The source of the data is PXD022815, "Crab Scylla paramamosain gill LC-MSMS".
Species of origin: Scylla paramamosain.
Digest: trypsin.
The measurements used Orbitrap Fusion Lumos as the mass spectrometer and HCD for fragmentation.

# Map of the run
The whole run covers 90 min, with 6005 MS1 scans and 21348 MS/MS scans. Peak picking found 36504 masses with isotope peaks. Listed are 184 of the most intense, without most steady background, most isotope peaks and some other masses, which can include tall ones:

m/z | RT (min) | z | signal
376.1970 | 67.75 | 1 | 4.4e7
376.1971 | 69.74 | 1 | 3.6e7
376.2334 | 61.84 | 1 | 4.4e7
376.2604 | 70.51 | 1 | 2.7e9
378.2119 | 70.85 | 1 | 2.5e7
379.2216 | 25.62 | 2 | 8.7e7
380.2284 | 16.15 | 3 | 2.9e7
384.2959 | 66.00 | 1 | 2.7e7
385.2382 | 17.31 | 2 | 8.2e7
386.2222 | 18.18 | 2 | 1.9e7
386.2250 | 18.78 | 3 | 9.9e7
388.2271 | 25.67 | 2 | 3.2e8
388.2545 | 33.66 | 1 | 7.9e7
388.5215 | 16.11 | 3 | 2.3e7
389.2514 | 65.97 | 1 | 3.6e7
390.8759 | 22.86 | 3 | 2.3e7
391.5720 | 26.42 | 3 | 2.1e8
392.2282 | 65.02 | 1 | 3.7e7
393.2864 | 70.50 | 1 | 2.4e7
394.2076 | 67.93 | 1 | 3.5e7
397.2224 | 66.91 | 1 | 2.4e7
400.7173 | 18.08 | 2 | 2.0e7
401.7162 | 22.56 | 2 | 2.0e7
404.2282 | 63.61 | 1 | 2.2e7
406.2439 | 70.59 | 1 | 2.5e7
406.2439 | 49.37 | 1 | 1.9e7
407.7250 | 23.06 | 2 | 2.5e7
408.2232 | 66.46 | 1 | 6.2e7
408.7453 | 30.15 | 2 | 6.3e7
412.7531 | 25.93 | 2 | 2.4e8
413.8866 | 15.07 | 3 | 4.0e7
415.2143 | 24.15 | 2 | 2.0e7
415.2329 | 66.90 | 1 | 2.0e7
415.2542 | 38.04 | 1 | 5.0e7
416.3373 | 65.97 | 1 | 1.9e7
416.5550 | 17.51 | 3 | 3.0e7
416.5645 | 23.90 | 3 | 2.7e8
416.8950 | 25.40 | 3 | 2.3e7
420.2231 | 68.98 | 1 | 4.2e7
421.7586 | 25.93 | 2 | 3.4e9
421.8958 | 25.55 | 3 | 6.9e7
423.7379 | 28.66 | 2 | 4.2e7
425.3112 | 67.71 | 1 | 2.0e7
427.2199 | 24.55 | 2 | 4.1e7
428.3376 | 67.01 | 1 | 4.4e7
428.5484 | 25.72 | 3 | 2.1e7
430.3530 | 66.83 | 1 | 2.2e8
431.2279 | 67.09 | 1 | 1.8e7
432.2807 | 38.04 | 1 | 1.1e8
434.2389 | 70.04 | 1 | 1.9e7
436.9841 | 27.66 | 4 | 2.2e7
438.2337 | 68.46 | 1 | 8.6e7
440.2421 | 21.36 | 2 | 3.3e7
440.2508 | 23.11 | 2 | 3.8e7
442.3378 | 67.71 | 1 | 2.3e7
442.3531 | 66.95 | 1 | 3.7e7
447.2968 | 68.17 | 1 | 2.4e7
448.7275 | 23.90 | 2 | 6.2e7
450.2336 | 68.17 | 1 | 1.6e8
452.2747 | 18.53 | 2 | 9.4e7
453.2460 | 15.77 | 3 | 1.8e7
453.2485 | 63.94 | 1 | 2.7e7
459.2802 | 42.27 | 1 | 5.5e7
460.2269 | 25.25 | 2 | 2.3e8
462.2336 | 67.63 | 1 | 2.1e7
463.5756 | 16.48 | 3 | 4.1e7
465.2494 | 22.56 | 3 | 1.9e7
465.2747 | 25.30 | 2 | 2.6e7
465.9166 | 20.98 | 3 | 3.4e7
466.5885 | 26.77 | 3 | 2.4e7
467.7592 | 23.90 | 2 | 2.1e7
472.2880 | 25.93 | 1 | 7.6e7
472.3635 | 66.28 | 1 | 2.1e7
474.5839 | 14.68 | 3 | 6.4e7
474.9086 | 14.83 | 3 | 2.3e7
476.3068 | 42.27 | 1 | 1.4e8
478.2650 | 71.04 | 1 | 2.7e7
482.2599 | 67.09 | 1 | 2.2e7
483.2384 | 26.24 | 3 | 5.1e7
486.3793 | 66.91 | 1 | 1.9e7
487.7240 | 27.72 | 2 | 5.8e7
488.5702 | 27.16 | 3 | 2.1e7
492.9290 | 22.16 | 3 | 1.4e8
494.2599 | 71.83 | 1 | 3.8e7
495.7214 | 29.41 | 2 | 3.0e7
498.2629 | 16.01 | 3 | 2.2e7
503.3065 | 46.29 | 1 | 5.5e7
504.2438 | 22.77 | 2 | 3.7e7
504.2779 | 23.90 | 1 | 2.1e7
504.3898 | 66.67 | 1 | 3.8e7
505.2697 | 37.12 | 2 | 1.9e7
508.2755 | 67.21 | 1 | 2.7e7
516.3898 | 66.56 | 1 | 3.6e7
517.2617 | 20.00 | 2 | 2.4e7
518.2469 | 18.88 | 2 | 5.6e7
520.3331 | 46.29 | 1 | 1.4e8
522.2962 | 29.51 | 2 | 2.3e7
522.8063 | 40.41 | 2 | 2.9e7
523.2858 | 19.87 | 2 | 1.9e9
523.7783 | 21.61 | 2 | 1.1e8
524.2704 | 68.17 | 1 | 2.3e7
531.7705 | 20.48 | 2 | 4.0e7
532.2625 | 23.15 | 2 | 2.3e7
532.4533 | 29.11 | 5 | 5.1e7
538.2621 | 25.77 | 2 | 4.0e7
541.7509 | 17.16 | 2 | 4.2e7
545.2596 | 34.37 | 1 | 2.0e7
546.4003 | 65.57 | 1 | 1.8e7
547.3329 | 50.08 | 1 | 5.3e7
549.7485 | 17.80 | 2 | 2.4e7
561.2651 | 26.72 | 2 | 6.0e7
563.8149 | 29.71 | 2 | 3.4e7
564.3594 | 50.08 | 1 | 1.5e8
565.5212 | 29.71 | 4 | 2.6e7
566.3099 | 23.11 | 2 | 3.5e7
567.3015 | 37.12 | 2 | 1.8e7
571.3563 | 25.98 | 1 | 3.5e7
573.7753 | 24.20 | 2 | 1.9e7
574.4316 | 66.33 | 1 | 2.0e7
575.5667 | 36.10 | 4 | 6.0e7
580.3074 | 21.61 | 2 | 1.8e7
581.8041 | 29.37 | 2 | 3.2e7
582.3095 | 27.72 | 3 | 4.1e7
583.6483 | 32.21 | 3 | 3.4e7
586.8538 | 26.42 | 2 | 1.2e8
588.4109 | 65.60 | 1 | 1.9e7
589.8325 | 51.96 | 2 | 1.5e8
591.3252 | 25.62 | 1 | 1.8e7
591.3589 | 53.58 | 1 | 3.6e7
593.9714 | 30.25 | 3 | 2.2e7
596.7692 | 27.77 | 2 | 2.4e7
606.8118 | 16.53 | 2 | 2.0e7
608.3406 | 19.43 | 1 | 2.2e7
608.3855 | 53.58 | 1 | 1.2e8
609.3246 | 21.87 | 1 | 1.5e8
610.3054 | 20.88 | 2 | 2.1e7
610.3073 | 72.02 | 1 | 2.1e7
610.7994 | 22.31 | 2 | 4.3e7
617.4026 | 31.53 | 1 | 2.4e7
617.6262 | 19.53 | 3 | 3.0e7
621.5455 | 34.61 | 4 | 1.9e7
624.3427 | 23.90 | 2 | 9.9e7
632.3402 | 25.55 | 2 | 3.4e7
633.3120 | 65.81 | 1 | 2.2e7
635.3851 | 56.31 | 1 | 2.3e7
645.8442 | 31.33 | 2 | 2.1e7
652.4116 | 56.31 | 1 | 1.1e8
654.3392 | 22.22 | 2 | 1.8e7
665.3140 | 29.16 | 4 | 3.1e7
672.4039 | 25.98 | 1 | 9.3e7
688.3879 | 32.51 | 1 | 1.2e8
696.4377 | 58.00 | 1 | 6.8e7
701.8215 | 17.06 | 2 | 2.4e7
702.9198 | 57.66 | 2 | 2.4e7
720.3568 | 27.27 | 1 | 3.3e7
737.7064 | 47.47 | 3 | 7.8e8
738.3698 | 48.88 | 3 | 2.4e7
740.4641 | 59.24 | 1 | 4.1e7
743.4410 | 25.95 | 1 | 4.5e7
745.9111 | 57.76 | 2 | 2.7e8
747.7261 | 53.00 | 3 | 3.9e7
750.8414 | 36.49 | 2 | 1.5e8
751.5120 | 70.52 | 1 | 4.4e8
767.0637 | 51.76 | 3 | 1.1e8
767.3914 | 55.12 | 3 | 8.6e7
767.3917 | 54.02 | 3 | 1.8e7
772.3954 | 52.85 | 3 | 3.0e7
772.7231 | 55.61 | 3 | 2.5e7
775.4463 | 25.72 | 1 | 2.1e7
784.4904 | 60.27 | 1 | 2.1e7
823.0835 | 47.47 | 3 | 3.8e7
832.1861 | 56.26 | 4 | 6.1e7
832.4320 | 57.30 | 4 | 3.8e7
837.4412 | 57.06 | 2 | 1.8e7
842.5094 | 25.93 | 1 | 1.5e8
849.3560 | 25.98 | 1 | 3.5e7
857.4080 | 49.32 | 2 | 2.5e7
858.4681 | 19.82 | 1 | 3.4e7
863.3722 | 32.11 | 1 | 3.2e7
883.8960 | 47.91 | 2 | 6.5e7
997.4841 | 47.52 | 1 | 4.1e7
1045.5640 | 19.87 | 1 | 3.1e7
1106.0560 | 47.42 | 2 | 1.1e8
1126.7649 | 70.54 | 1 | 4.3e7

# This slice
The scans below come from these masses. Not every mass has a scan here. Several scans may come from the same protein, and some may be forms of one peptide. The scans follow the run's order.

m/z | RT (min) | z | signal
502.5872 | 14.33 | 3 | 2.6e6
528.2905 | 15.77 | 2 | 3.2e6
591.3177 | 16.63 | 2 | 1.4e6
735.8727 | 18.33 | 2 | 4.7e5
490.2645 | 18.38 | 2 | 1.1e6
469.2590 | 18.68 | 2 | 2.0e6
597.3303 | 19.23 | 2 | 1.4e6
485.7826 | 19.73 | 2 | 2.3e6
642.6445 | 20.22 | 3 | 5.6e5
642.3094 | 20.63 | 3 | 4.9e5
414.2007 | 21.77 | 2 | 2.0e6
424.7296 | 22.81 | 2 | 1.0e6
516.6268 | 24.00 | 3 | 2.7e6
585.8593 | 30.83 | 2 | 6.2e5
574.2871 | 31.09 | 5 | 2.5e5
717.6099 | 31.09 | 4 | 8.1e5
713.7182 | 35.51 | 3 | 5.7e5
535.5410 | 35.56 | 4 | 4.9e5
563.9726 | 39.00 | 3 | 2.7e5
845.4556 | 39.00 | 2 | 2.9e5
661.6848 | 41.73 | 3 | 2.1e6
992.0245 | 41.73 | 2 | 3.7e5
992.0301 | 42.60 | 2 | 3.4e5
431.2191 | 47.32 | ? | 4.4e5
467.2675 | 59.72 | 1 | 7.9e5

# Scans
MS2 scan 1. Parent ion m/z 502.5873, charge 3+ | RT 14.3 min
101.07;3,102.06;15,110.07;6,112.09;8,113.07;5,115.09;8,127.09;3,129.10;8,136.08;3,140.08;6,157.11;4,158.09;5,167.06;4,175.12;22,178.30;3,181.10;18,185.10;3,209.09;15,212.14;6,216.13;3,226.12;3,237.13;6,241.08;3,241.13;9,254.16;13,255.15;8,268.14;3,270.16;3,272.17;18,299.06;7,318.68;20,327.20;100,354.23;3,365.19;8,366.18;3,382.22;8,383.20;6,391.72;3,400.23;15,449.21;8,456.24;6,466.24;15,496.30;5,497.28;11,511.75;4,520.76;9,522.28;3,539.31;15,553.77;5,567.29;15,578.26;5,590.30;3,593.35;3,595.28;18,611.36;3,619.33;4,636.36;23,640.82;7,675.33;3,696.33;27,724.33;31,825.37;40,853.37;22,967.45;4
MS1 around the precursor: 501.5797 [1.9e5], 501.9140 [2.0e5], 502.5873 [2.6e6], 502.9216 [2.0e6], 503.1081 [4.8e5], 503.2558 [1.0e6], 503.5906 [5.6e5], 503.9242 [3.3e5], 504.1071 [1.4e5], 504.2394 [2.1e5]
Hits:
1) (pyro)-QPTREEEPRQPR, 99%
Source protein: Calponin-homology (CH) domain-containing protein (O3P69_019218, A0AAW0SWZ8)
Ions assigned: y1 at 175.12 | y2 at 272.17 | y3 at 400.23 | y5++ at 327.20 | y6++ at 391.72 | y7++ at 456.24 | y8++ at 520.76 | b2 at 209.09 | b4 at 466.24 | b5 at 595.28 | b6 at 724.33 | b7 at 853.37 | b9++ at 553.77 | y1-H2O at 157.11 | y1-NH3 at 158.09 | y2-H2O at 254.16 | y2-NH3 at 255.15 | y3-H2O at 382.22 | y3-NH3 at 383.20 | y4-NH3 at 539.31 | y4-NH3++ at 270.16 | y5-NH3 at 636.36 | y5-NH3++ at 318.68 | y8-H2O++ at 511.75 | y9-NH3++ at 590.30 | y10-NH3++ at 640.82 | b4-NH3 at 449.21 | b5-NH3 at 578.26 | a2 at 181.10 | a5 at 567.29 | a6 at 696.33 | a7 at 825.37 | int(QP) at 226.12 | imm(Q) at 101.07 | imm(E) at 102.06 | imm(R-NH3) at 112.09

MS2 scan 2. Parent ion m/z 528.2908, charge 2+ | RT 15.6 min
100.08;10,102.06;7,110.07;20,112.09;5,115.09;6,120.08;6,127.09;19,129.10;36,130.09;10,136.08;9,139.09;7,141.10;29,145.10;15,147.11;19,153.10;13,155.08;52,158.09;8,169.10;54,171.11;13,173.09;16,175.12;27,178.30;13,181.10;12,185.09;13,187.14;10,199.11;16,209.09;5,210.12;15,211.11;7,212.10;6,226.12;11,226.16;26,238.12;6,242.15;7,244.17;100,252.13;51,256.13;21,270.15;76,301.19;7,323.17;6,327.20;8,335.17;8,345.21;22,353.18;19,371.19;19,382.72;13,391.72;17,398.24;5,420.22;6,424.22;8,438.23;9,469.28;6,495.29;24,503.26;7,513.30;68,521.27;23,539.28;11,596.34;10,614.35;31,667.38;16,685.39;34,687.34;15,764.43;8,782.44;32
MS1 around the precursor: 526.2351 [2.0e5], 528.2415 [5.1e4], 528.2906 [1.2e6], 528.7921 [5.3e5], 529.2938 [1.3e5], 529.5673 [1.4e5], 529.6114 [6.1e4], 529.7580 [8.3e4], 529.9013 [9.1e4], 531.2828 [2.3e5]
Hits:
1) ATTPATPATPK, 99%
Source protein: Calponin-homology (CH) domain-containing protein (O3P69_019218, A0AAW0SWZ8)
Ions assigned: y1 at 147.11 | y2 at 244.17 | y3 at 345.21 | y5 at 513.30 | y6 at 614.35 | y7 at 685.39 | y8 at 782.44 | y8++ at 391.72 | b2 at 173.09 | b4 at 371.19 | y1-H2O at 129.10 | y1-NH3 at 130.09 | y2-H2O at 226.16 | y3-H2O at 327.20 | y4-H2O at 398.24 | y5-H2O at 495.29 | y6-H2O at 596.34 | y7-H2O at 667.38 | y8-H2O at 764.43 | y8-H2O++ at 382.72 | b2-H2O at 155.08 | b3-H2O at 256.13 | b4-H2O at 353.18 | b5-H2O at 424.22 | a2 at 145.10 | int(PA-CO) at 141.10 | int(PA) at 169.10 | int(TP-CO) at 171.11 | int(TP-H2O) at 181.10 | int(TP) at 199.11 | int(TPA-H2O) at 252.13 | int(TPA) at 270.15 | int(PATPA) at 438.23 | int(PATPAT) at 539.28

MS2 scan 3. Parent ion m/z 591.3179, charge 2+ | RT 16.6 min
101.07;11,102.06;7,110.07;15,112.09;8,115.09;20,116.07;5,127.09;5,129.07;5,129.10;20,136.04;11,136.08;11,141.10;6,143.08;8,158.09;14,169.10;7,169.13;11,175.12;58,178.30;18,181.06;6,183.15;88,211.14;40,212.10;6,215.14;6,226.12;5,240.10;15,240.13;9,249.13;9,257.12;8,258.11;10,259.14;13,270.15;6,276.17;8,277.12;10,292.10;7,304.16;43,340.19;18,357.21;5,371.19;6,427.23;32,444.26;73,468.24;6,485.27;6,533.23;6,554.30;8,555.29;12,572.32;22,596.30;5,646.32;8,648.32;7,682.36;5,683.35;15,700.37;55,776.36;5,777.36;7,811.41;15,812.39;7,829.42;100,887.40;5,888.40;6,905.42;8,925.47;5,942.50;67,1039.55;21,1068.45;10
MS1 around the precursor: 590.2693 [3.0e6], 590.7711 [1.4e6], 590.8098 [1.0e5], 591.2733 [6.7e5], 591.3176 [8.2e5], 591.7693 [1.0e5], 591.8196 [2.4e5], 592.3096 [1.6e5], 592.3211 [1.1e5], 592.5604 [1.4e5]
Hits:
1) AAPLEQQPATR, 99%
Source protein: Calponin-homology (CH) domain-containing protein (O3P69_019218, A0AAW0SWZ8)
Ions assigned: y1 at 175.12 | y2 at 276.17 | y4 at 444.26 | y5 at 572.32 | y6 at 700.37 | y7 at 829.42 | y8 at 942.50 | y9 at 1039.55 | b2 at 143.08 | b3 at 240.13 | y1-NH3 at 158.09 | y2-NH3 at 259.14 | y4-NH3 at 427.23 | y5-H2O at 554.30 | y5-NH3 at 555.29 | y6-H2O at 682.36 | y6-NH3 at 683.35 | y7-H2O at 811.41 | y7-NH3 at 812.39 | y8-NH3 at 925.47 | a2 at 115.09 | int(AP-CO) at 141.10 | int(AP) at 169.10 | int(PL-CO) at 183.15 | int(PL) at 211.14 | int(QP) at 226.12 | int(EQ-H2O) at 240.10 | int(QQ) at 257.12 | int(EQ) at 258.11 | int(PAT) at 270.15 | int(PLE) at 340.19 | int(LEQ) at 371.19 | int(PLEQ) at 468.24 | int(PLEQQ) at 596.30 | imm(Q) at 101.07 | imm(E) at 102.06 | imm(R-NH3) at 112.09

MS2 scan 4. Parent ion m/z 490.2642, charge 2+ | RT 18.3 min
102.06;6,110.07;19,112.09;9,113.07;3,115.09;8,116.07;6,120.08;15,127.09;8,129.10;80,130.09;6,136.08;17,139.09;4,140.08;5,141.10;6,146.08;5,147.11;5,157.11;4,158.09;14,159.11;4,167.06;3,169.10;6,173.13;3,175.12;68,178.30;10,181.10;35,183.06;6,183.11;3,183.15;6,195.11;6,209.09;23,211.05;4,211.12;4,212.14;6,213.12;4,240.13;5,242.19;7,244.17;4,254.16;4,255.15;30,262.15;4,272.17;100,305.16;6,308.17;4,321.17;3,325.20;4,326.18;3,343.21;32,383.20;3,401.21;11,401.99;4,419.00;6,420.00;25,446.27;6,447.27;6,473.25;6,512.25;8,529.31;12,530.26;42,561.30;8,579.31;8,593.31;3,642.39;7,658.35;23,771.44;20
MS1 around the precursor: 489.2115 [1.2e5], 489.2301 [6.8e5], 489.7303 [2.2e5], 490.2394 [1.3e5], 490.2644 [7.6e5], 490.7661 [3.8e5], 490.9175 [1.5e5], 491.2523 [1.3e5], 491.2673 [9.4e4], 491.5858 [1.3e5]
Hits:
1) (pyro)-QPLKEEPR, 99%
Source protein: Calponin-homology (CH) domain-containing protein (O3P69_019218, A0AAW0SWZ8)
Ions assigned: y1 at 175.12 | y2 at 272.17 | y3 at 401.21 | y4 at 530.26 | y5 at 658.35 | y6 at 771.44 | b2 at 209.09 | b5 at 579.31 | y1-H2O at 157.11 | y1-NH3 at 158.09 | y2-H2O at 254.16 | y2-NH3 at 255.15 | y3-H2O at 383.20 | y4-H2O at 512.25 | y5-NH3++ at 321.17 | b5-H2O at 561.30 | a2 at 181.10 | int(LK) at 242.19 | imm(E) at 102.06 | imm(R-NH3) at 112.09

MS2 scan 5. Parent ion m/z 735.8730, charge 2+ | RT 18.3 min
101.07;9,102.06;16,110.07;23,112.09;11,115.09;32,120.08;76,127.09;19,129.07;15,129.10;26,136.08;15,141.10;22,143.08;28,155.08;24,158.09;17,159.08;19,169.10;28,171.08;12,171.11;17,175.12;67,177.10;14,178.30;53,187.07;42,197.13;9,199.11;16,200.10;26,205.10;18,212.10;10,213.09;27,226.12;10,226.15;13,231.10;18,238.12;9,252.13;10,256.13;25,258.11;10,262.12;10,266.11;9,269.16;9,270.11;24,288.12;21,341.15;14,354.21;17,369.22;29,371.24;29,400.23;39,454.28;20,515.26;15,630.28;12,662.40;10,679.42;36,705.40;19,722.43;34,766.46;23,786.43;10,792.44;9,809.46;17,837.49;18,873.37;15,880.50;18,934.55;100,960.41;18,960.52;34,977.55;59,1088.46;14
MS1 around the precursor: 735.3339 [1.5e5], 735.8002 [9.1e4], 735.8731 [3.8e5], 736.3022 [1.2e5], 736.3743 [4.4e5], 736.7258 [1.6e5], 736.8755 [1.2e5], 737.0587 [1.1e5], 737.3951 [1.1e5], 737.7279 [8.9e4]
Hits: unassigned

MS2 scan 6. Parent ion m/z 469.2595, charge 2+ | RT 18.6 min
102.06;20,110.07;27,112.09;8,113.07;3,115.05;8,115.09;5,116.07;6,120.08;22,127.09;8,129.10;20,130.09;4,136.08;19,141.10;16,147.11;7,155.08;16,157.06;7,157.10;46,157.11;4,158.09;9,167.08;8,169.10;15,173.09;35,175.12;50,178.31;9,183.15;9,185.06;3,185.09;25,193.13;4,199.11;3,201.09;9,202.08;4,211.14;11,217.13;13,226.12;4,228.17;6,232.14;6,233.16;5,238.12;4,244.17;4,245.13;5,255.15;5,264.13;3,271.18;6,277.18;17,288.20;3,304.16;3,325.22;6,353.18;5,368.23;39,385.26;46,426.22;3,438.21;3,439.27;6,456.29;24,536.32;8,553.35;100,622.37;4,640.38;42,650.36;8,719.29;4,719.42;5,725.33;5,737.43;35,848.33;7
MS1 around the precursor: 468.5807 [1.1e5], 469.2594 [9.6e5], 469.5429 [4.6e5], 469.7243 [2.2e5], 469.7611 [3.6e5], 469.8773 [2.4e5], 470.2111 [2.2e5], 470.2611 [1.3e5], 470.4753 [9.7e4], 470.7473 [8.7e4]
Hits:
1) AEPSPAPLR, 99%
Source protein: Calponin-homology (CH) domain-containing protein (O3P69_019218, A0AAW0SWZ8)
Ions assigned: y1 at 175.12 | y2 at 288.20 | y3 at 385.26 | y4 at 456.29 | y5 at 553.35 | y5++ at 277.18 | y6 at 640.38 | y7 at 737.43 | b2 at 201.09 | y1-H2O at 157.11 | y1-NH3 at 158.09 | y2-NH3 at 271.18 | y3-NH3 at 368.23 | y4-NH3 at 439.27 | y5-NH3 at 536.32 | y6-H2O at 622.37 | y7-H2O at 719.42 | a2 at 173.09 | int(PA-CO) at 141.10 | int(PS-CO) at 157.10 | int(PS-H2O) at 167.08 | int(PA) at 169.10 | int(PL-CO) at 183.15 | int(PS) at 185.09 | int(PL) at 211.14 | int(PSPA) at 353.18 | imm(E) at 102.06 | imm(R-NH3) at 112.09

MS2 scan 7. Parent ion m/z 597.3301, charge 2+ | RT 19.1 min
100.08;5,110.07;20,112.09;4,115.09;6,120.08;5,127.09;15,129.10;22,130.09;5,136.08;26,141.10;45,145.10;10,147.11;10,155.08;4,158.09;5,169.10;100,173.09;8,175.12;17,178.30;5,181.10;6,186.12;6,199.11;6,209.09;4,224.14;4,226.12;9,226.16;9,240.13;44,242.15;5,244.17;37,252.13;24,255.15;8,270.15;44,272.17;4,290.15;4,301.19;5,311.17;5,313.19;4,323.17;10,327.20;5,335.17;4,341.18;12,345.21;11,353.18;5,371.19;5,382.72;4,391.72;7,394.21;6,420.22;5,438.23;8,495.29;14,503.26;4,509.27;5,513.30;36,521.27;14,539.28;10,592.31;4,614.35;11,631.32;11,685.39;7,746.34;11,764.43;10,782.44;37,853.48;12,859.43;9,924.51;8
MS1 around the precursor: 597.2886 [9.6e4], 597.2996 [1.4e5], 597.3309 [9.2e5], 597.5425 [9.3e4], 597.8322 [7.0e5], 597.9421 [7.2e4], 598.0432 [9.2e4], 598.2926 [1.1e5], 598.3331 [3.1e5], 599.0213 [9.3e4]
Hits:
1) ATPAAPATPATPK, 99%
Source protein: Calponin-homology (CH) domain-containing protein (O3P69_019218, A0AAW0SWZ8)
Ions assigned: y1 at 147.11 | y2 at 244.17 | y3 at 345.21 | y5 at 513.30 | y6 at 614.35 | y7 at 685.39 | y8 at 782.44 | y8++ at 391.72 | y9 at 853.48 | y10 at 924.51 | b2 at 173.09 | b3 at 270.15 | b4 at 341.18 | b6 at 509.27 | y1-H2O at 129.10 | y1-NH3 at 130.09 | y2-H2O at 226.16 | y3-H2O at 327.20 | y5-H2O at 495.29 | y8-H2O at 764.43 | y8-H2O++ at 382.72 | b2-H2O at 155.08 | b3-H2O at 252.13 | b4-H2O at 323.17 | b5-H2O at 394.21 | a2 at 145.10 | a3 at 242.15 | a4 at 313.19 | int(PA-CO) at 141.10 | int(PA) at 169.10 | int(TP-H2O) at 181.10 | int(TP) at 199.11 | int(PAA) at 240.13 | int(AAPA) at 311.17 | int(TPAT) at 371.19 | int(PATPA) at 438.23 | int(PATPAT) at 539.28

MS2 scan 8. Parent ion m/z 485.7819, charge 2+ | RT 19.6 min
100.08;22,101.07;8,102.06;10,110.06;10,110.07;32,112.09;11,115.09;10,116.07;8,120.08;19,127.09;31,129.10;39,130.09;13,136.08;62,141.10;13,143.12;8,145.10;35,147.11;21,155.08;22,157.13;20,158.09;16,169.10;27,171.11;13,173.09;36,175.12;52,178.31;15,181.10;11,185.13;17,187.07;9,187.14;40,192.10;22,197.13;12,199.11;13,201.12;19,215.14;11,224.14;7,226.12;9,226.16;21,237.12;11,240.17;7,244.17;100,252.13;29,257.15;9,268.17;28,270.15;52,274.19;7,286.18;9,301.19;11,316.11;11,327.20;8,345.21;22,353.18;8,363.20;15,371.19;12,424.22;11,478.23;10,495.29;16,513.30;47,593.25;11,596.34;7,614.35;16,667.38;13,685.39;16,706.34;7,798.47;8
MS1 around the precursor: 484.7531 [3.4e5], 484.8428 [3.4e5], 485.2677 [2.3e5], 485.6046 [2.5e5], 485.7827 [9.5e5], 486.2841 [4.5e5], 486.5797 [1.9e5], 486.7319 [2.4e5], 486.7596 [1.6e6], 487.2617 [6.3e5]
Hits:
1) ATLATPATPK, 99%
Source protein: Calponin-homology (CH) domain-containing protein (O3P69_019218, A0AAW0SWZ8)
Ions assigned: y1 at 147.11 | y2 at 244.17 | y3 at 345.21 | y5 at 513.30 | y5++ at 257.15 | y6 at 614.35 | y7 at 685.39 | y8 at 798.47 | b2 at 173.09 | b3 at 286.18 | y1-H2O at 129.10 | y1-NH3 at 130.09 | y2-H2O at 226.16 | y3-H2O at 327.20 | y5-H2O at 495.29 | y6-H2O at 596.34 | y7-H2O at 667.38 | b2-H2O at 155.08 | b3-H2O at 268.17 | a2 at 145.10 | int(ATP-H2O) at 252.13 | int(ATP) at 270.15 | int(TPAT) at 371.19

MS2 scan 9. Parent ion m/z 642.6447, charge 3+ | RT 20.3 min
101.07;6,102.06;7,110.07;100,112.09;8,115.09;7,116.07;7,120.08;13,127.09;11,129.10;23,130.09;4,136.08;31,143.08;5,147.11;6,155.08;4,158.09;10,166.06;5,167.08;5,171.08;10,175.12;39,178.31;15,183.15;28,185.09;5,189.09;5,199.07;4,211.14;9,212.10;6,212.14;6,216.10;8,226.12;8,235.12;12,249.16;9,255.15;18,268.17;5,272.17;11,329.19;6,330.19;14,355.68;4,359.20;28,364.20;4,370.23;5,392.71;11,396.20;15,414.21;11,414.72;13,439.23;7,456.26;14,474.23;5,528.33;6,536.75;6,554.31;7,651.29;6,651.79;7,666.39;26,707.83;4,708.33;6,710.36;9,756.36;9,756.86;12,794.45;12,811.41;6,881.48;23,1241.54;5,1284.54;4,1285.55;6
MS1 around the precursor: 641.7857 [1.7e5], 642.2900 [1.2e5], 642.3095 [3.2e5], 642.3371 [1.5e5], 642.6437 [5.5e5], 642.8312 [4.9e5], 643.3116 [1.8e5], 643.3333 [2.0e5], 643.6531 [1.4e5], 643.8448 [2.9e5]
Hits:
1) YIHPLGGDEDTPRDSPR selected as M+1, 99%
Source protein: Calponin-homology (CH) domain-containing protein (O3P69_019218, A0AAW0SWZ8)
Ions assigned: y1 at 175.12 | y2 at 272.17 | y3 at 359.20 | y4 at 474.23 | y6++ at 364.20 | y7++ at 414.72 | y9++ at 536.75 | y12++ at 651.29 | y13++ at 707.83 | y14++ at 756.36 | b3 at 414.21 | y1-NH3 at 158.09 | y2-NH3 at 255.15 | y6-NH3 at 710.36 | y6-NH3++ at 355.68 | y7-NH3 at 811.41 | y12-NH3 at 1284.54 | b3-H2O at 396.20 | a2 at 249.16 | int(SP-H2O) at 167.08 | int(PL-CO) at 183.15 | int(SP) at 185.09 | int(PL) at 211.14 | int(HP) at 235.12 | int(PLG) at 268.17 | imm(E) at 102.06 | imm(H) at 110.07 | imm(R-NH3) at 112.09 | imm(Y) at 136.08 | y12++ 13C at 651.79 | y13++ 13C at 708.33 | y14++ 13C at 756.86 | y12-NH3 13C at 1285.55

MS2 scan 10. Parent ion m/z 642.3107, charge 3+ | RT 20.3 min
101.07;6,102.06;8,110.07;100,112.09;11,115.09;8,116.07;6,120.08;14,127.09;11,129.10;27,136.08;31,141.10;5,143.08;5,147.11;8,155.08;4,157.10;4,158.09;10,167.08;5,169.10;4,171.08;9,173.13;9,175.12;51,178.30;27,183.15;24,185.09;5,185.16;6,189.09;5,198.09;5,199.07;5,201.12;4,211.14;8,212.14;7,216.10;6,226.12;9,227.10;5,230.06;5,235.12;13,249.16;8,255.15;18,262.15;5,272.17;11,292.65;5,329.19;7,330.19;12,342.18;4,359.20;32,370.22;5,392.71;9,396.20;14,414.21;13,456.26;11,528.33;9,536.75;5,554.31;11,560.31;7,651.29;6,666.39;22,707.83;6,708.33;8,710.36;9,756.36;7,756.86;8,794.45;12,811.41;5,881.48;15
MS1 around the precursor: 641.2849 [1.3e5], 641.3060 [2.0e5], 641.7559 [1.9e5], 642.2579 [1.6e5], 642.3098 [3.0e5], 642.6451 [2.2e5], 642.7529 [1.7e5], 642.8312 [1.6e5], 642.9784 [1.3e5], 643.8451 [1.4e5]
Hits:
1) YIHPLGGDEDTPRDSPR, 90%
Source protein: Calponin-homology (CH) domain-containing protein (O3P69_019218, A0AAW0SWZ8)
Ions assigned: y1 at 175.12 | y2 at 272.17 | y3 at 359.20 | y9++ at 536.75 | y12++ at 651.29 | y13++ at 707.83 | y14++ at 756.36 | b3 at 414.21 | y1-NH3 at 158.09 | y2-NH3 at 255.15 | y3-NH3 at 342.18 | y6-NH3 at 710.36 | y7-NH3 at 811.41 | b3-H2O at 396.20 | a2 at 249.16 | int(SP-CO) at 157.10 | int(SP-H2O) at 167.08 | int(PL-CO) at 183.15 | int(SP) at 185.09 | int(PL) at 211.14 | int(HP) at 235.12 | imm(E) at 102.06 | imm(H) at 110.07 | imm(R-NH3) at 112.09 | imm(Y) at 136.08 | y13++ 13C at 708.33 | y14++ 13C at 756.86
Probably mixed in: STSQSGAPLPSPR/2 at m/z 642.83, with b2 at 189.09 | y4 at 456.26 | y6 at 666.39 | y8 at 794.45 | y9 at 881.48

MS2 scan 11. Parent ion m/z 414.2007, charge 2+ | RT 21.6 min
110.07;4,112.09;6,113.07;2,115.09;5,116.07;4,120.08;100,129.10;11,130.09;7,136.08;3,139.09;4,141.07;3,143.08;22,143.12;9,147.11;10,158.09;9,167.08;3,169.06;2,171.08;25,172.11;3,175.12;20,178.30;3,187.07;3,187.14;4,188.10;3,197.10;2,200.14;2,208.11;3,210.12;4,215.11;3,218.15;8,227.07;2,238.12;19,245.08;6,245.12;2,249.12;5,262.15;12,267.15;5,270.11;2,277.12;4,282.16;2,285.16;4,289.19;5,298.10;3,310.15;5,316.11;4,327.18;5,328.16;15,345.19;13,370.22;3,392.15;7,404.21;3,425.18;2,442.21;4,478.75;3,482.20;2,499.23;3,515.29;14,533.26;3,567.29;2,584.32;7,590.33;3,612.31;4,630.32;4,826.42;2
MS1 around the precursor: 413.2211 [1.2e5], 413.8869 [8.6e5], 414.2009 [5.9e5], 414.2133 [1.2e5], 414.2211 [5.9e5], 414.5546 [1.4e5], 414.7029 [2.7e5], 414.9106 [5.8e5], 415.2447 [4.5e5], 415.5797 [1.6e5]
Hits:
1) FFEDAAK, 98%
Source protein: Calponin-homology (CH) domain-containing protein (O3P69_019218, A0AAW0SWZ8)
Ions assigned: y1 at 147.11 | y2 at 218.15 | y3 at 289.19 | y4 at 404.21 | y5 at 533.26 | y1-H2O at 129.10 | y1-NH3 at 130.09 | y2-H2O at 200.14 | a2 at 267.15 | int(EDA-H2O) at 298.10 | int(EDA) at 316.11 | int(FED) at 392.15 | imm(F) at 120.08

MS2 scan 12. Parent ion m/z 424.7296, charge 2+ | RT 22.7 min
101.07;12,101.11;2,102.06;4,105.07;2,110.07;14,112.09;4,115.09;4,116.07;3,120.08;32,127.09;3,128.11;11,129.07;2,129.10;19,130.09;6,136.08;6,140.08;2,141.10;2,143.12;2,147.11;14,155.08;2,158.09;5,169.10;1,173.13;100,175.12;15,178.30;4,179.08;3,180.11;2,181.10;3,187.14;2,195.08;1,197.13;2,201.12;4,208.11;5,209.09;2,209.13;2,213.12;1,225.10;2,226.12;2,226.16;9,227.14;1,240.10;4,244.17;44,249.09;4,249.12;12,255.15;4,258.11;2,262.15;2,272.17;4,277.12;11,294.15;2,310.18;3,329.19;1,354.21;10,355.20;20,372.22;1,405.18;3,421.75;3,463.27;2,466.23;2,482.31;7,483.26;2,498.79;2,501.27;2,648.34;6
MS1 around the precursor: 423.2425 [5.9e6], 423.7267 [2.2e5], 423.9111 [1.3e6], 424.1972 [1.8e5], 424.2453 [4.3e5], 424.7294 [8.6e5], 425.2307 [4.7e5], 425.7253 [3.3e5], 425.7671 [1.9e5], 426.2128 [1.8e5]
Hits:
1) SIFEQPK, 90%
Source protein: Calponin-homology (CH) domain-containing protein (O3P69_019218, A0AAW0SWZ8)
Ions assigned: y1 at 147.11 | y2 at 244.17 | y3 at 372.22 | y4 at 501.27 | y5 at 648.34 | b2 at 201.12 | y1-H2O at 129.10 | y1-NH3 at 130.09 | y2-H2O at 226.16 | y2-NH3 at 227.14 | y3-H2O at 354.21 | y3-NH3 at 355.20 | y4-H2O at 483.26 | a2 at 173.13 | int(QP) at 226.12 | int(EQ-H2O) at 240.10 | int(FE-CO) at 249.12 | int(EQ) at 258.11 | int(FE) at 277.12 | int(FEQ) at 405.18 | imm(Q) at 101.07 | imm(K) at 101.11 | imm(E) at 102.06 | imm(F) at 120.08

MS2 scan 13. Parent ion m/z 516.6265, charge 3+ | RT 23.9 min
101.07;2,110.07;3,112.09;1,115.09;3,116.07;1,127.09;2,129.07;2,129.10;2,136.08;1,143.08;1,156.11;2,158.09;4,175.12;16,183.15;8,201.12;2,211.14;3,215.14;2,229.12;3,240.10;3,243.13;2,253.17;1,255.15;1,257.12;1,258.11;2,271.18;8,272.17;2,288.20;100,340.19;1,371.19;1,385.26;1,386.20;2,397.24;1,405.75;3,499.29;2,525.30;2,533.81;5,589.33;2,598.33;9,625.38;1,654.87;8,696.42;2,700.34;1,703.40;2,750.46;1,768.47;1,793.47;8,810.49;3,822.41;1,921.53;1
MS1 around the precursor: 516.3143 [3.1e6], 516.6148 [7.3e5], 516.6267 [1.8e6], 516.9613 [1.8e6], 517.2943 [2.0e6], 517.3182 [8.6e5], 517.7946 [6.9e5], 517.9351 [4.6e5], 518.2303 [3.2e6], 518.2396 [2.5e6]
Relative to scan 3, the neutral mass is about 366.24 Da heavier. The peaks in common include scan 3's b2 and y1. Moved by the same mass: scan 3's y4 to 810.49 (y7 here).
Hits:
1) AAPLEQQPATRLPR, 99%
Source protein: Calponin-homology (CH) domain-containing protein (O3P69_019218, A0AAW0SWZ8)
Ions assigned: y1 at 175.12 | y2 at 272.17 | y3 at 385.26 | y7 at 810.49 | y7++ at 405.75 | y9++ at 533.81 | y10++ at 598.33 | y11++ at 654.87 | y12++ at 703.40 | b2 at 143.08 | y1-NH3 at 158.09 | y2-NH3 at 255.15 | y5-NH3 at 625.38 | y6-NH3 at 696.42 | y7-NH3 at 793.47 | y7-NH3++ at 397.24 | y8-NH3 at 921.53 | y9-NH3++ at 525.30 | y10-H2O++ at 589.33 | a2 at 115.09 | int(PLE) at 340.19 | int(LEQ) at 371.19 | imm(Q) at 101.07 | imm(R-NH3) at 112.09

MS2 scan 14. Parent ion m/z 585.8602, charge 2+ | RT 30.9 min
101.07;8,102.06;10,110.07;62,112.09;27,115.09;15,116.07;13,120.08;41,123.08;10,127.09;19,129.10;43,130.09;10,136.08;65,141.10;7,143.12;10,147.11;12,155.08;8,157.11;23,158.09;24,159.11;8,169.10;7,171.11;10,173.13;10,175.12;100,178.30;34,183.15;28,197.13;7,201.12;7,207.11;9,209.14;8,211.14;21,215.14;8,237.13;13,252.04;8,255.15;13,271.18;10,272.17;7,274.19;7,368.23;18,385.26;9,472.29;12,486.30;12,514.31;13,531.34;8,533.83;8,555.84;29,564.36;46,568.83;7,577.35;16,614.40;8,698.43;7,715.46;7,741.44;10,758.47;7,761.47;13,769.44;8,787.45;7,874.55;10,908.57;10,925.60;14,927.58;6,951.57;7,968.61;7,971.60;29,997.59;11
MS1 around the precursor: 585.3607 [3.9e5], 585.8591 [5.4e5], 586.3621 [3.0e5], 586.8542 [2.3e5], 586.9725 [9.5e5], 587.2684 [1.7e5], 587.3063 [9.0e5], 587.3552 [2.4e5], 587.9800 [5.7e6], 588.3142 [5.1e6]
Hits: none found

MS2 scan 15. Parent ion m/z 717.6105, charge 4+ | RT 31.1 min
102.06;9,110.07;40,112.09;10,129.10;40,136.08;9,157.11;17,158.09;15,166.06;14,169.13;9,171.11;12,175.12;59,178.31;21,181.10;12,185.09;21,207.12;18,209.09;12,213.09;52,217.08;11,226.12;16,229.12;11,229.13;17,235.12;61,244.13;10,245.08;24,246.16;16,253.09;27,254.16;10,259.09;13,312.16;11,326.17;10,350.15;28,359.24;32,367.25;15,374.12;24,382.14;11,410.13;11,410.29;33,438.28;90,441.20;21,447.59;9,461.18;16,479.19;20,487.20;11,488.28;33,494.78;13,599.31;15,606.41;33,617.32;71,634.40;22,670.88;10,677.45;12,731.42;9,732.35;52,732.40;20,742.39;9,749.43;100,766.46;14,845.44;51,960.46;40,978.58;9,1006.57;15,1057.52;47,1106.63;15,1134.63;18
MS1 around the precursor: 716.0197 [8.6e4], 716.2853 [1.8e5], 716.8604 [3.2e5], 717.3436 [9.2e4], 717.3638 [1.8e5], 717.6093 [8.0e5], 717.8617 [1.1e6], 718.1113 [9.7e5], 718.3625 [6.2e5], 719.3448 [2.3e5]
Hits:
1) RPLAPVDKEQPHDEPTPDLDEEIAR, 99%
Source protein: Calponin-homology (CH) domain-containing protein (O3P69_019218, A0AAW0SWZ8)
Ions assigned: y1 at 175.12 | y2 at 246.16 | y3 at 359.24 | y4 at 488.28 | y5 at 617.32 | y6 at 732.35 | y7 at 845.44 | y8 at 960.46 | y9 at 1057.52 | b2 at 254.16 | b3 at 367.25 | b4 at 438.28 | b6 at 634.40 | b7 at 749.43 | b9 at 1006.57 | b10 at 1134.63 | b13++ at 742.39 | y1-H2O at 157.11 | y1-NH3 at 158.09 | y2-NH3 at 229.13 | y5-H2O at 599.31 | b7-H2O at 731.42 | b7-NH3 at 732.40 | b9-H2O++ at 494.78 | a4 at 410.29 | a6 at 606.41 | a9 at 978.58 | a10 at 1106.63 | int(PD-CO) at 185.09 | int(PH-CO) at 207.12 | int(PD) at 213.09 | int(DE-CO) at 217.08 | int(QP) at 226.12 | int(DL) at 229.12 | int(PH) at 235.12 | int(DK) at 244.13 | int(DE) at 245.08 | int(HD) at 253.09 | int(EE) at 259.09 | int(PVD) at 312.16 | int(PDL) at 326.17 | int(PHD) at 350.15 | int(DEE) at 374.12 | int(HDE) at 382.14 | int(PDLD) at 441.20 | int(PHDE) at 479.19 | int(LDEE) at 487.20 | imm(E) at 102.06 | imm(H) at 110.07 | imm(R-NH3) at 112.09

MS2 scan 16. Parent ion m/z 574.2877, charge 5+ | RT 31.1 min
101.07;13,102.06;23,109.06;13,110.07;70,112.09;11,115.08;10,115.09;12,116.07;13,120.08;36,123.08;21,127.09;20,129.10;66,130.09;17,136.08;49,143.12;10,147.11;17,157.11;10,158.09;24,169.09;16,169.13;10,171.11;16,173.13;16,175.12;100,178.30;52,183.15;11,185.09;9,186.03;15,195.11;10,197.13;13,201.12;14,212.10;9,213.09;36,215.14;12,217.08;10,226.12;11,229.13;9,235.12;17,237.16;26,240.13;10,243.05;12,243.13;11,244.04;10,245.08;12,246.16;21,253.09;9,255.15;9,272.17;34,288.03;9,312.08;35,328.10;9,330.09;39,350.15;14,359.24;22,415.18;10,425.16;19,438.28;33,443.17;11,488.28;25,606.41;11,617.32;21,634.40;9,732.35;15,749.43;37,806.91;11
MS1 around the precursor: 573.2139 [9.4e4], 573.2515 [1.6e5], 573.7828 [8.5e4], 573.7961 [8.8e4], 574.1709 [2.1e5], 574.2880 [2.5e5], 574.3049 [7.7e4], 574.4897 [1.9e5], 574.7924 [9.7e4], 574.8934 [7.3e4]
The same neutral mass as scan 15, at another charge and at about the same time. Shared peaks include scan 15's b6, b7, y1, y2, y3, y4, y5 and y6.
Hits:
1) RPLAPVDKEQPHDEPTPDLDEEIAR, 90%
Source protein: Calponin-homology (CH) domain-containing protein (O3P69_019218, A0AAW0SWZ8)
Ions assigned: y1 at 175.12 | y2 at 246.16 | y3 at 359.24 | y4 at 488.28 | y5 at 617.32 | y6 at 732.35 | b4 at 438.28 | b6 at 634.40 | b7 at 749.43 | b14++ at 806.91 | y1-H2O at 157.11 | y1-NH3 at 158.09 | y2-NH3 at 229.13 | a6 at 606.41 | int(PHD) at 350.15 | imm(Q) at 101.07 | imm(E) at 102.06 | imm(H) at 110.07 | imm(R-NH3) at 112.09

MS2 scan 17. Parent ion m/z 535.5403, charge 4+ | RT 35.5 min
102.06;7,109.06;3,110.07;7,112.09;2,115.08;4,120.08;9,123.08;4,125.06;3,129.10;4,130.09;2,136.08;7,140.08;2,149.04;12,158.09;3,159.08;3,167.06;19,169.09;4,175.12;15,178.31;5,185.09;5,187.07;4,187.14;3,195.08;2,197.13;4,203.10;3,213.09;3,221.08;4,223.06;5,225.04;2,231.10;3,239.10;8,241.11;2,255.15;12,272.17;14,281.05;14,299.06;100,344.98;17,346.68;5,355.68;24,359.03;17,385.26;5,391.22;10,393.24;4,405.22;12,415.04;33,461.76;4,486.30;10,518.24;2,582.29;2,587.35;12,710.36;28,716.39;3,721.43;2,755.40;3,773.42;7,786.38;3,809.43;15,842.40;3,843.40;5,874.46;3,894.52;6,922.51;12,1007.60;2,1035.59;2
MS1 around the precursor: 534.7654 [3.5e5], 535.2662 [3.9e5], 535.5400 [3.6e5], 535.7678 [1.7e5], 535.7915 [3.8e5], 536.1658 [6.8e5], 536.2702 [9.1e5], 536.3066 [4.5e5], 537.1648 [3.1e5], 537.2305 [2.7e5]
Hits:
1) RVHTTDVLLTETGETTLPR, 99%
Source protein: Calponin-homology (CH) domain-containing protein (O3P69_019218, A0AAW0SWZ8)
Ions assigned: y1 at 175.12 | y2 at 272.17 | y3 at 385.26 | y4 at 486.30 | y5 at 587.35 | y6 at 716.39 | y7 at 773.42 | y8 at 874.46 | b3 at 393.24 | b6 at 710.36 | b6++ at 355.68 | b7 at 809.43 | b7++ at 405.22 | b8 at 922.51 | b8++ at 461.76 | b9 at 1035.59 | y1-NH3 at 158.09 | y2-NH3 at 255.15 | y7-H2O at 755.40 | b2-NH3++ at 120.08 | b6-H2O++ at 346.68 | a8 at 894.52 | a9 at 1007.60 | imm(E) at 102.06 | imm(H) at 110.07 | imm(R-NH3) at 112.09

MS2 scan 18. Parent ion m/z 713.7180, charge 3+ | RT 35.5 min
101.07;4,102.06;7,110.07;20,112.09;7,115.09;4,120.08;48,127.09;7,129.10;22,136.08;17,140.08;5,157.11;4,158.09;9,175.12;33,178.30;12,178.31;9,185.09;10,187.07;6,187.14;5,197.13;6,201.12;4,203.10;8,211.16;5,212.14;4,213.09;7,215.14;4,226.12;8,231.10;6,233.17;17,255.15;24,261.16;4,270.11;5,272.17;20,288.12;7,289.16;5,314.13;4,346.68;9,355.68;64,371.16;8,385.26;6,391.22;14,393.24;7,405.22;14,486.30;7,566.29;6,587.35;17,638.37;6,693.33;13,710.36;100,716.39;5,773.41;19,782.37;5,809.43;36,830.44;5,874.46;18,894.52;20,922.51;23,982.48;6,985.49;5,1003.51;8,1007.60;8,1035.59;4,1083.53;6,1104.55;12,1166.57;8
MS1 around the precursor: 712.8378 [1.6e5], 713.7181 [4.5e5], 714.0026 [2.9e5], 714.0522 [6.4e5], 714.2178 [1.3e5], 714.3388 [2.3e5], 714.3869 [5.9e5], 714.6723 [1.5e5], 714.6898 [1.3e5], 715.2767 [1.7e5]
The same neutral mass as scan 17, in a different charge state and at about the same time. The peaks in common include scan 17's y1, y2, y3, y4, y5, y6, y7 and y8.
Hits:
1) RVHTTDVLLTETGETTLPR, 99%
Source protein: Calponin-homology (CH) domain-containing protein (O3P69_019218, A0AAW0SWZ8)
Ions assigned: y1 at 175.12 | y2 at 272.17 | y3 at 385.26 | y4 at 486.30 | y5 at 587.35 | y6 at 716.39 | y7 at 773.41 | y8 at 874.46 | y9 at 1003.51 | y10 at 1104.55 | b3 at 393.24 | b6 at 710.36 | b6++ at 355.68 | b7 at 809.43 | b7++ at 405.22 | b8 at 922.51 | b9 at 1035.59 | y1-H2O at 157.11 | y1-NH3 at 158.09 | y2-NH3 at 255.15 | y9-H2O at 985.49 | b2-NH3++ at 120.08 | b5-H2O++ at 289.16 | b6-NH3 at 693.33 | b6-H2O++ at 346.68 | a8 at 894.52 | a9 at 1007.60 | int(TT-H2O) at 185.09 | int(GE) at 187.07 | int(LT-CO) at 187.14 | int(LT-H2O) at 197.13 | int(TT) at 203.10 | int(TE-H2O) at 213.09 | int(LT) at 215.14 | int(TE) at 231.10 | int(ETG-H2O) at 270.11 | int(ETG) at 288.12 | imm(E) at 102.06 | imm(H) at 110.07 | imm(R-NH3) at 112.09

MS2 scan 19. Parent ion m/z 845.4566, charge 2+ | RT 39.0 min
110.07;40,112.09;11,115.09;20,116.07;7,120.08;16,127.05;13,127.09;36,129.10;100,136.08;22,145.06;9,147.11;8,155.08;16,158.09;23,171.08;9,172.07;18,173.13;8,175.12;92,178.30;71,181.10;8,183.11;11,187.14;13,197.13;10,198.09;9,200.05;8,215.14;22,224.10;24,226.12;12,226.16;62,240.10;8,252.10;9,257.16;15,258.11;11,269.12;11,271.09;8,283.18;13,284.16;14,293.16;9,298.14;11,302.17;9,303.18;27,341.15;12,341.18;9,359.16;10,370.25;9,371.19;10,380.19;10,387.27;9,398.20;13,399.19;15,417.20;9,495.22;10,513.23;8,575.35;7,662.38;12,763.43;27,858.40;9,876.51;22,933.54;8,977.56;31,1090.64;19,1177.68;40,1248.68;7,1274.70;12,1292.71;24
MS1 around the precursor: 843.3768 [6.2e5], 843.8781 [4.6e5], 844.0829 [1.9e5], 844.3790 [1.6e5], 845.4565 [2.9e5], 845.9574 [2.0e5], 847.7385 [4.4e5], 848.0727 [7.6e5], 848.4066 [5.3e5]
Hits:
1) DGPKDSLTITSSTLVR, 99%
Source protein: Calponin-homology (CH) domain-containing protein (O3P69_019218, A0AAW0SWZ8)
Ions assigned: y1 at 175.12 | y3 at 387.27 | y5 at 575.35 | y6 at 662.38 | y7 at 763.43 | y8 at 876.51 | y9 at 977.56 | y10 at 1090.64 | y11 at 1177.68 | y12 at 1292.71 | b4 at 398.20 | b5 at 513.23 | y1-NH3 at 158.09 | y2-NH3 at 257.16 | y3-NH3 at 370.25 | y12-H2O at 1274.70 | b3-H2O at 252.10 | b4-H2O at 380.19 | b5-H2O at 495.22 | b8-NH3++ at 399.19 | a2 at 145.06 | int(GPK) at 283.18 | int(SLT-H2O) at 284.16 | int(SLT) at 302.17 | int(PKD) at 341.18 | int(DSLT) at 417.20 | imm(R-NH3) at 112.09

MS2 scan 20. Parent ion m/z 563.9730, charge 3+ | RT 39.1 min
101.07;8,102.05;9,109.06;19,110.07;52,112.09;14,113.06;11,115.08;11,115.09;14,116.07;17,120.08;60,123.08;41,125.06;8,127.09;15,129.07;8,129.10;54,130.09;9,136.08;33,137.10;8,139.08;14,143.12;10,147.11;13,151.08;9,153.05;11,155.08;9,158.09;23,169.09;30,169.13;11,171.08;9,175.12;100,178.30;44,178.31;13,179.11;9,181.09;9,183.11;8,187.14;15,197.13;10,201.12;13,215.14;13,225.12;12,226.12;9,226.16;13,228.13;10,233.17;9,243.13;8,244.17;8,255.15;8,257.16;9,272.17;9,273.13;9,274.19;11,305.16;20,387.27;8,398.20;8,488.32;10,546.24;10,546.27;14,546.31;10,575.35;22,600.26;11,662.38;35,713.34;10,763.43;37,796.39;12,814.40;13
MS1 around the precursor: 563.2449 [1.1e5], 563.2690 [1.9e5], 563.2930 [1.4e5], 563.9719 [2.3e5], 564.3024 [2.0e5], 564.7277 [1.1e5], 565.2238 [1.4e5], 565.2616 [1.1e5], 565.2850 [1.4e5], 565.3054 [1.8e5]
The same neutral mass as scan 19, in a different charge state and at about the same time. The peaks in common include scan 19's b4, y1, y3, y5, y6 and y7.
Hits:
1) DGPKDSLTITSSTLVR, 99%
Source protein: Calponin-homology (CH) domain-containing protein (O3P69_019218, A0AAW0SWZ8)
Ions assigned: y1 at 175.12 | y2 at 274.19 | y3 at 387.27 | y4 at 488.32 | y5 at 575.35 | y6 at 662.38 | y7 at 763.43 | b4 at 398.20 | b6 at 600.26 | b7 at 713.34 | b8 at 814.40 | y1-NH3 at 158.09 | y2-NH3 at 257.16 | b8-H2O at 796.39 | imm(R-NH3) at 112.09

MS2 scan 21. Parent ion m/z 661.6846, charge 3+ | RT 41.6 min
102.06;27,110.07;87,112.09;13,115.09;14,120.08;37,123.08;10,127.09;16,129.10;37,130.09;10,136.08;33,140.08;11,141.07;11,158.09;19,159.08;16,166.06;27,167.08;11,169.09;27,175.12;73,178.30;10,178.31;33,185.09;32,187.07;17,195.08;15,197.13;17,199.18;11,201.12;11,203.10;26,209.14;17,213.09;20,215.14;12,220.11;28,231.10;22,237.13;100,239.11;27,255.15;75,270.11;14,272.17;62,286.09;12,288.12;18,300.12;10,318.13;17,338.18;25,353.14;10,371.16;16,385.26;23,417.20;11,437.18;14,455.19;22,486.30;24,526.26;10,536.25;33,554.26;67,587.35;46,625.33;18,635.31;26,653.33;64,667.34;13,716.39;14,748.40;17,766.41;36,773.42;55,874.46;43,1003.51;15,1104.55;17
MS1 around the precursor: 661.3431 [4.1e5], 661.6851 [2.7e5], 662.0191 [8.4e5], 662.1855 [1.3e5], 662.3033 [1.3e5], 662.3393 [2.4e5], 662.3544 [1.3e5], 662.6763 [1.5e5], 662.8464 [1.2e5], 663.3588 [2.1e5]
Against scan 17, this peptide measures about 156.10 Da lighter. The peaks in common include that scan's y1, y2, y3, y4, y5, y6, y7 and y8. Shifted by that mass: scan 17's b3 to 237.13 (b2 here), b6 to 554.26 (b5 here), b7 to 653.33 (b6 here), b8 to 766.41 (b7 here).
Hits:
1) VHTTDVLLTETGETTLPR, 99%
Source protein: Calponin-homology (CH) domain-containing protein (O3P69_019218, A0AAW0SWZ8)
Ions assigned: y1 at 175.12 | y2 at 272.17 | y3 at 385.26 | y4 at 486.30 | y5 at 587.35 | y6 at 716.39 | y7 at 773.42 | y8 at 874.46 | y9 at 1003.51 | y10 at 1104.55 | b2 at 237.13 | b3 at 338.18 | b5 at 554.26 | b6 at 653.33 | b7 at 766.41 | y1-NH3 at 158.09 | y2-NH3 at 255.15 | b5-H2O at 536.25 | b6-H2O at 635.31 | b7-H2O at 748.40 | b12-H2O++ at 625.33 | a2 at 209.14 | a5 at 526.26 | int(TG-H2O) at 141.07 | int(TG) at 159.08 | int(TT-H2O) at 185.09 | int(GE) at 187.07 | int(LT-H2O) at 197.13 | int(TT) at 203.10 | int(TE-H2O) at 213.09 | int(LT) at 215.14 | int(TE) at 231.10 | int(HT) at 239.11 | int(ETG-H2O) at 270.11 | int(ETG) at 288.12 | int(TTD-H2O) at 300.12 | int(TTD) at 318.13 | int(TTDV) at 417.20 | int(HTTD) at 455.19 | imm(E) at 102.06 | imm(H) at 110.07 | imm(R-NH3) at 112.09

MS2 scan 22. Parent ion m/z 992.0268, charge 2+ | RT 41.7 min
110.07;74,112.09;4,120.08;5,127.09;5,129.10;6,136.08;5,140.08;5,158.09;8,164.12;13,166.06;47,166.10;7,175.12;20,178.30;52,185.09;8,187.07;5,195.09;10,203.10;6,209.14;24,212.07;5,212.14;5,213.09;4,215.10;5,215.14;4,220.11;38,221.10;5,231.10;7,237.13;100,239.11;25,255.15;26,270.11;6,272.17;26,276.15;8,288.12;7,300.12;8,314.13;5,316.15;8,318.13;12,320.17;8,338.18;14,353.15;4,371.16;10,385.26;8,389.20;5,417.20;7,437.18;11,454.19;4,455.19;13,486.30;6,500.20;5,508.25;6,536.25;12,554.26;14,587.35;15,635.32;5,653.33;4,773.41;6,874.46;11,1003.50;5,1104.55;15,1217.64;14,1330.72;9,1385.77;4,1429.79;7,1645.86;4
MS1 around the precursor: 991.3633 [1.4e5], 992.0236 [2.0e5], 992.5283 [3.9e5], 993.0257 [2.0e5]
The same neutral mass as scan 21, at another charge and at about the same time. The peaks in common include scan 21's y2, y3, y4, y5, y7, y8, y9 and y10.
Hits:
1) VHTTDVLLTETGETTLPR, 99%
Source protein: Calponin-homology (CH) domain-containing protein (O3P69_019218, A0AAW0SWZ8)
Ions assigned: y1 at 175.12 | y2 at 272.17 | y3 at 385.26 | y4 at 486.30 | y5 at 587.35 | y7 at 773.41 | y8 at 874.46 | y9 at 1003.50 | y10 at 1104.55 | y11 at 1217.64 | y12 at 1330.72 | y13 at 1429.79 | y15 at 1645.86 | b2 at 237.13 | b3 at 338.18 | b5 at 554.26 | b6 at 653.33 | y1-NH3 at 158.09 | y2-NH3 at 255.15 | b3-H2O at 320.17 | b5-H2O at 536.25 | b6-H2O at 635.32 | a2 at 209.14 | int(TT-H2O) at 185.09 | int(GE) at 187.07 | int(TT) at 203.10 | int(TE-H2O) at 213.09 | int(DV) at 215.10 | int(LT) at 215.14 | int(HT-H2O) at 221.10 | int(TE) at 231.10 | int(HT) at 239.11 | int(ETG-H2O) at 270.11 | int(ETG) at 288.12 | int(TTD-H2O) at 300.12 | int(TDV) at 316.15 | int(TTD) at 318.13 | int(TTDV) at 417.20 | int(HTTD) at 455.19 | imm(H) at 110.07 | imm(R-NH3) at 112.09

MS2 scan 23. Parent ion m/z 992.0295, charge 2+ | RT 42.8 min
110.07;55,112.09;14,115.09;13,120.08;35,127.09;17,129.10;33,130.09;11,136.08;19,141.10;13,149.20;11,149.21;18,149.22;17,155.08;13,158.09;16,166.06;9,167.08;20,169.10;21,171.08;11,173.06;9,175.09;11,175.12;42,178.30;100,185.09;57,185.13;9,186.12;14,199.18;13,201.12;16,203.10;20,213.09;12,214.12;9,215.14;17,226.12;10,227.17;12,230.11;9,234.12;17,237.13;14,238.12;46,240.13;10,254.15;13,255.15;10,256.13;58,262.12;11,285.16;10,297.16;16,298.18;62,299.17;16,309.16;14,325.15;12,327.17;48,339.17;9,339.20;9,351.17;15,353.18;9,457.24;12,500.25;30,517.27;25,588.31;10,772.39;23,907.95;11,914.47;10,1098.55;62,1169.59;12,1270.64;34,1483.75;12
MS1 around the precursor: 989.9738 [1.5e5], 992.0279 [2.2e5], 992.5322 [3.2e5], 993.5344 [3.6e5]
Hits:
1) TTLLANVTAPSAAPSAPASSR, 99%
Source protein: Calponin-homology (CH) domain-containing protein (O3P69_019218, A0AAW0SWZ8)
Ions assigned: y1 at 175.12 | y5 at 517.27 | y6 at 588.31 | y8 at 772.39 | y10 at 914.47 | y12 at 1098.55 | y13 at 1169.59 | y14 at 1270.64 | y16 at 1483.75 | b2 at 203.10 | y1-NH3 at 158.09 | y5-NH3 at 500.25 | b2-H2O at 185.09 | b3-H2O at 298.18 | int(SAA) at 230.11 | int(APS-H2O) at 238.12 | int(AAP) at 240.13 | int(APS) at 256.13 | int(ANV) at 285.16 | int(LAN) at 299.17 | int(APSA) at 327.17 | int(PSAP) at 353.18 | imm(R-NH3) at 112.09

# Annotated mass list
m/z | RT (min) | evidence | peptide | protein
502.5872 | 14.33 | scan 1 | (pyro)-QPTREEEPRQPR | Calponin-homology (CH) domain-containing protein (A0AAW0SWZ8)
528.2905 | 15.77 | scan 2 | ATTPATPATPK | Calponin-homology (CH) domain-containing protein (A0AAW0SWZ8)
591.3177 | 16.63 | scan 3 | AAPLEQQPATR | Calponin-homology (CH) domain-containing protein (A0AAW0SWZ8)
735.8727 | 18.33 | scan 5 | unknown | -
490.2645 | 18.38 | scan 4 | (pyro)-QPLKEEPR | Calponin-homology (CH) domain-containing protein (A0AAW0SWZ8)
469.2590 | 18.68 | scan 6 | AEPSPAPLR | Calponin-homology (CH) domain-containing protein (A0AAW0SWZ8)
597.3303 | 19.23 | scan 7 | ATPAAPATPATPK | Calponin-homology (CH) domain-containing protein (A0AAW0SWZ8)
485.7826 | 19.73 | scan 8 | ATLATPATPK | Calponin-homology (CH) domain-containing protein (A0AAW0SWZ8)
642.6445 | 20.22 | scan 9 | YIHPLGGDEDTPRDSPR selected as M+1 | Calponin-homology (CH) domain-containing protein (A0AAW0SWZ8)
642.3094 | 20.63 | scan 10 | YIHPLGGDEDTPRDSPR | Calponin-homology (CH) domain-containing protein (A0AAW0SWZ8)
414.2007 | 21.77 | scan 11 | FFEDAAK | Calponin-homology (CH) domain-containing protein (A0AAW0SWZ8)
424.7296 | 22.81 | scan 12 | SIFEQPK | Calponin-homology (CH) domain-containing protein (A0AAW0SWZ8)
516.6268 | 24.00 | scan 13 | AAPLEQQPATRLPR | Calponin-homology (CH) domain-containing protein (A0AAW0SWZ8)
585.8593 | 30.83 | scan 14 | unknown | -
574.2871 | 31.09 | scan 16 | RPLAPVDKEQPHDEPTPDLDEEIAR | Calponin-homology (CH) domain-containing protein (A0AAW0SWZ8)
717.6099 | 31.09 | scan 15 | RPLAPVDKEQPHDEPTPDLDEEIAR | Calponin-homology (CH) domain-containing protein (A0AAW0SWZ8)
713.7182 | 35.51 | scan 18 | RVHTTDVLLTETGETTLPR | Calponin-homology (CH) domain-containing protein (A0AAW0SWZ8)
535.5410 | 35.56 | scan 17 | RVHTTDVLLTETGETTLPR | Calponin-homology (CH) domain-containing protein (A0AAW0SWZ8)
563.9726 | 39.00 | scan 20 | DGPKDSLTITSSTLVR | Calponin-homology (CH) domain-containing protein (A0AAW0SWZ8)
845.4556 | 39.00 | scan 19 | DGPKDSLTITSSTLVR | Calponin-homology (CH) domain-containing protein (A0AAW0SWZ8)
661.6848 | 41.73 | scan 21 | VHTTDVLLTETGETTLPR | Calponin-homology (CH) domain-containing protein (A0AAW0SWZ8)
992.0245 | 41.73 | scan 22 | VHTTDVLLTETGETTLPR | Calponin-homology (CH) domain-containing protein (A0AAW0SWZ8)
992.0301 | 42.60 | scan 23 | TTLLANVTAPSAAPSAPASSR | Calponin-homology (CH) domain-containing protein (A0AAW0SWZ8)
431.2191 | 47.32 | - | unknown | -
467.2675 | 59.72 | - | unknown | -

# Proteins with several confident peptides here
- Scans 1, 2, 3, 4, 6, 7, 8, 9, 10, 11, 12, 13, 15, 16, 17, 18, 19, 20, 21, 22 and 23: 16 peptides of Calponin-homology (CH) domain-containing protein (O3P69_019218, A0AAW0SWZ8). These scans cover residues 1083-1101, 1106-1126, 1180-1190, 1221-1243, 1362-1368, 1383-1407, 1937-1950, 2021-2036, 2099-2110, 2120-2127, 2159-2175 and 2188-2203 of its 3357 residues.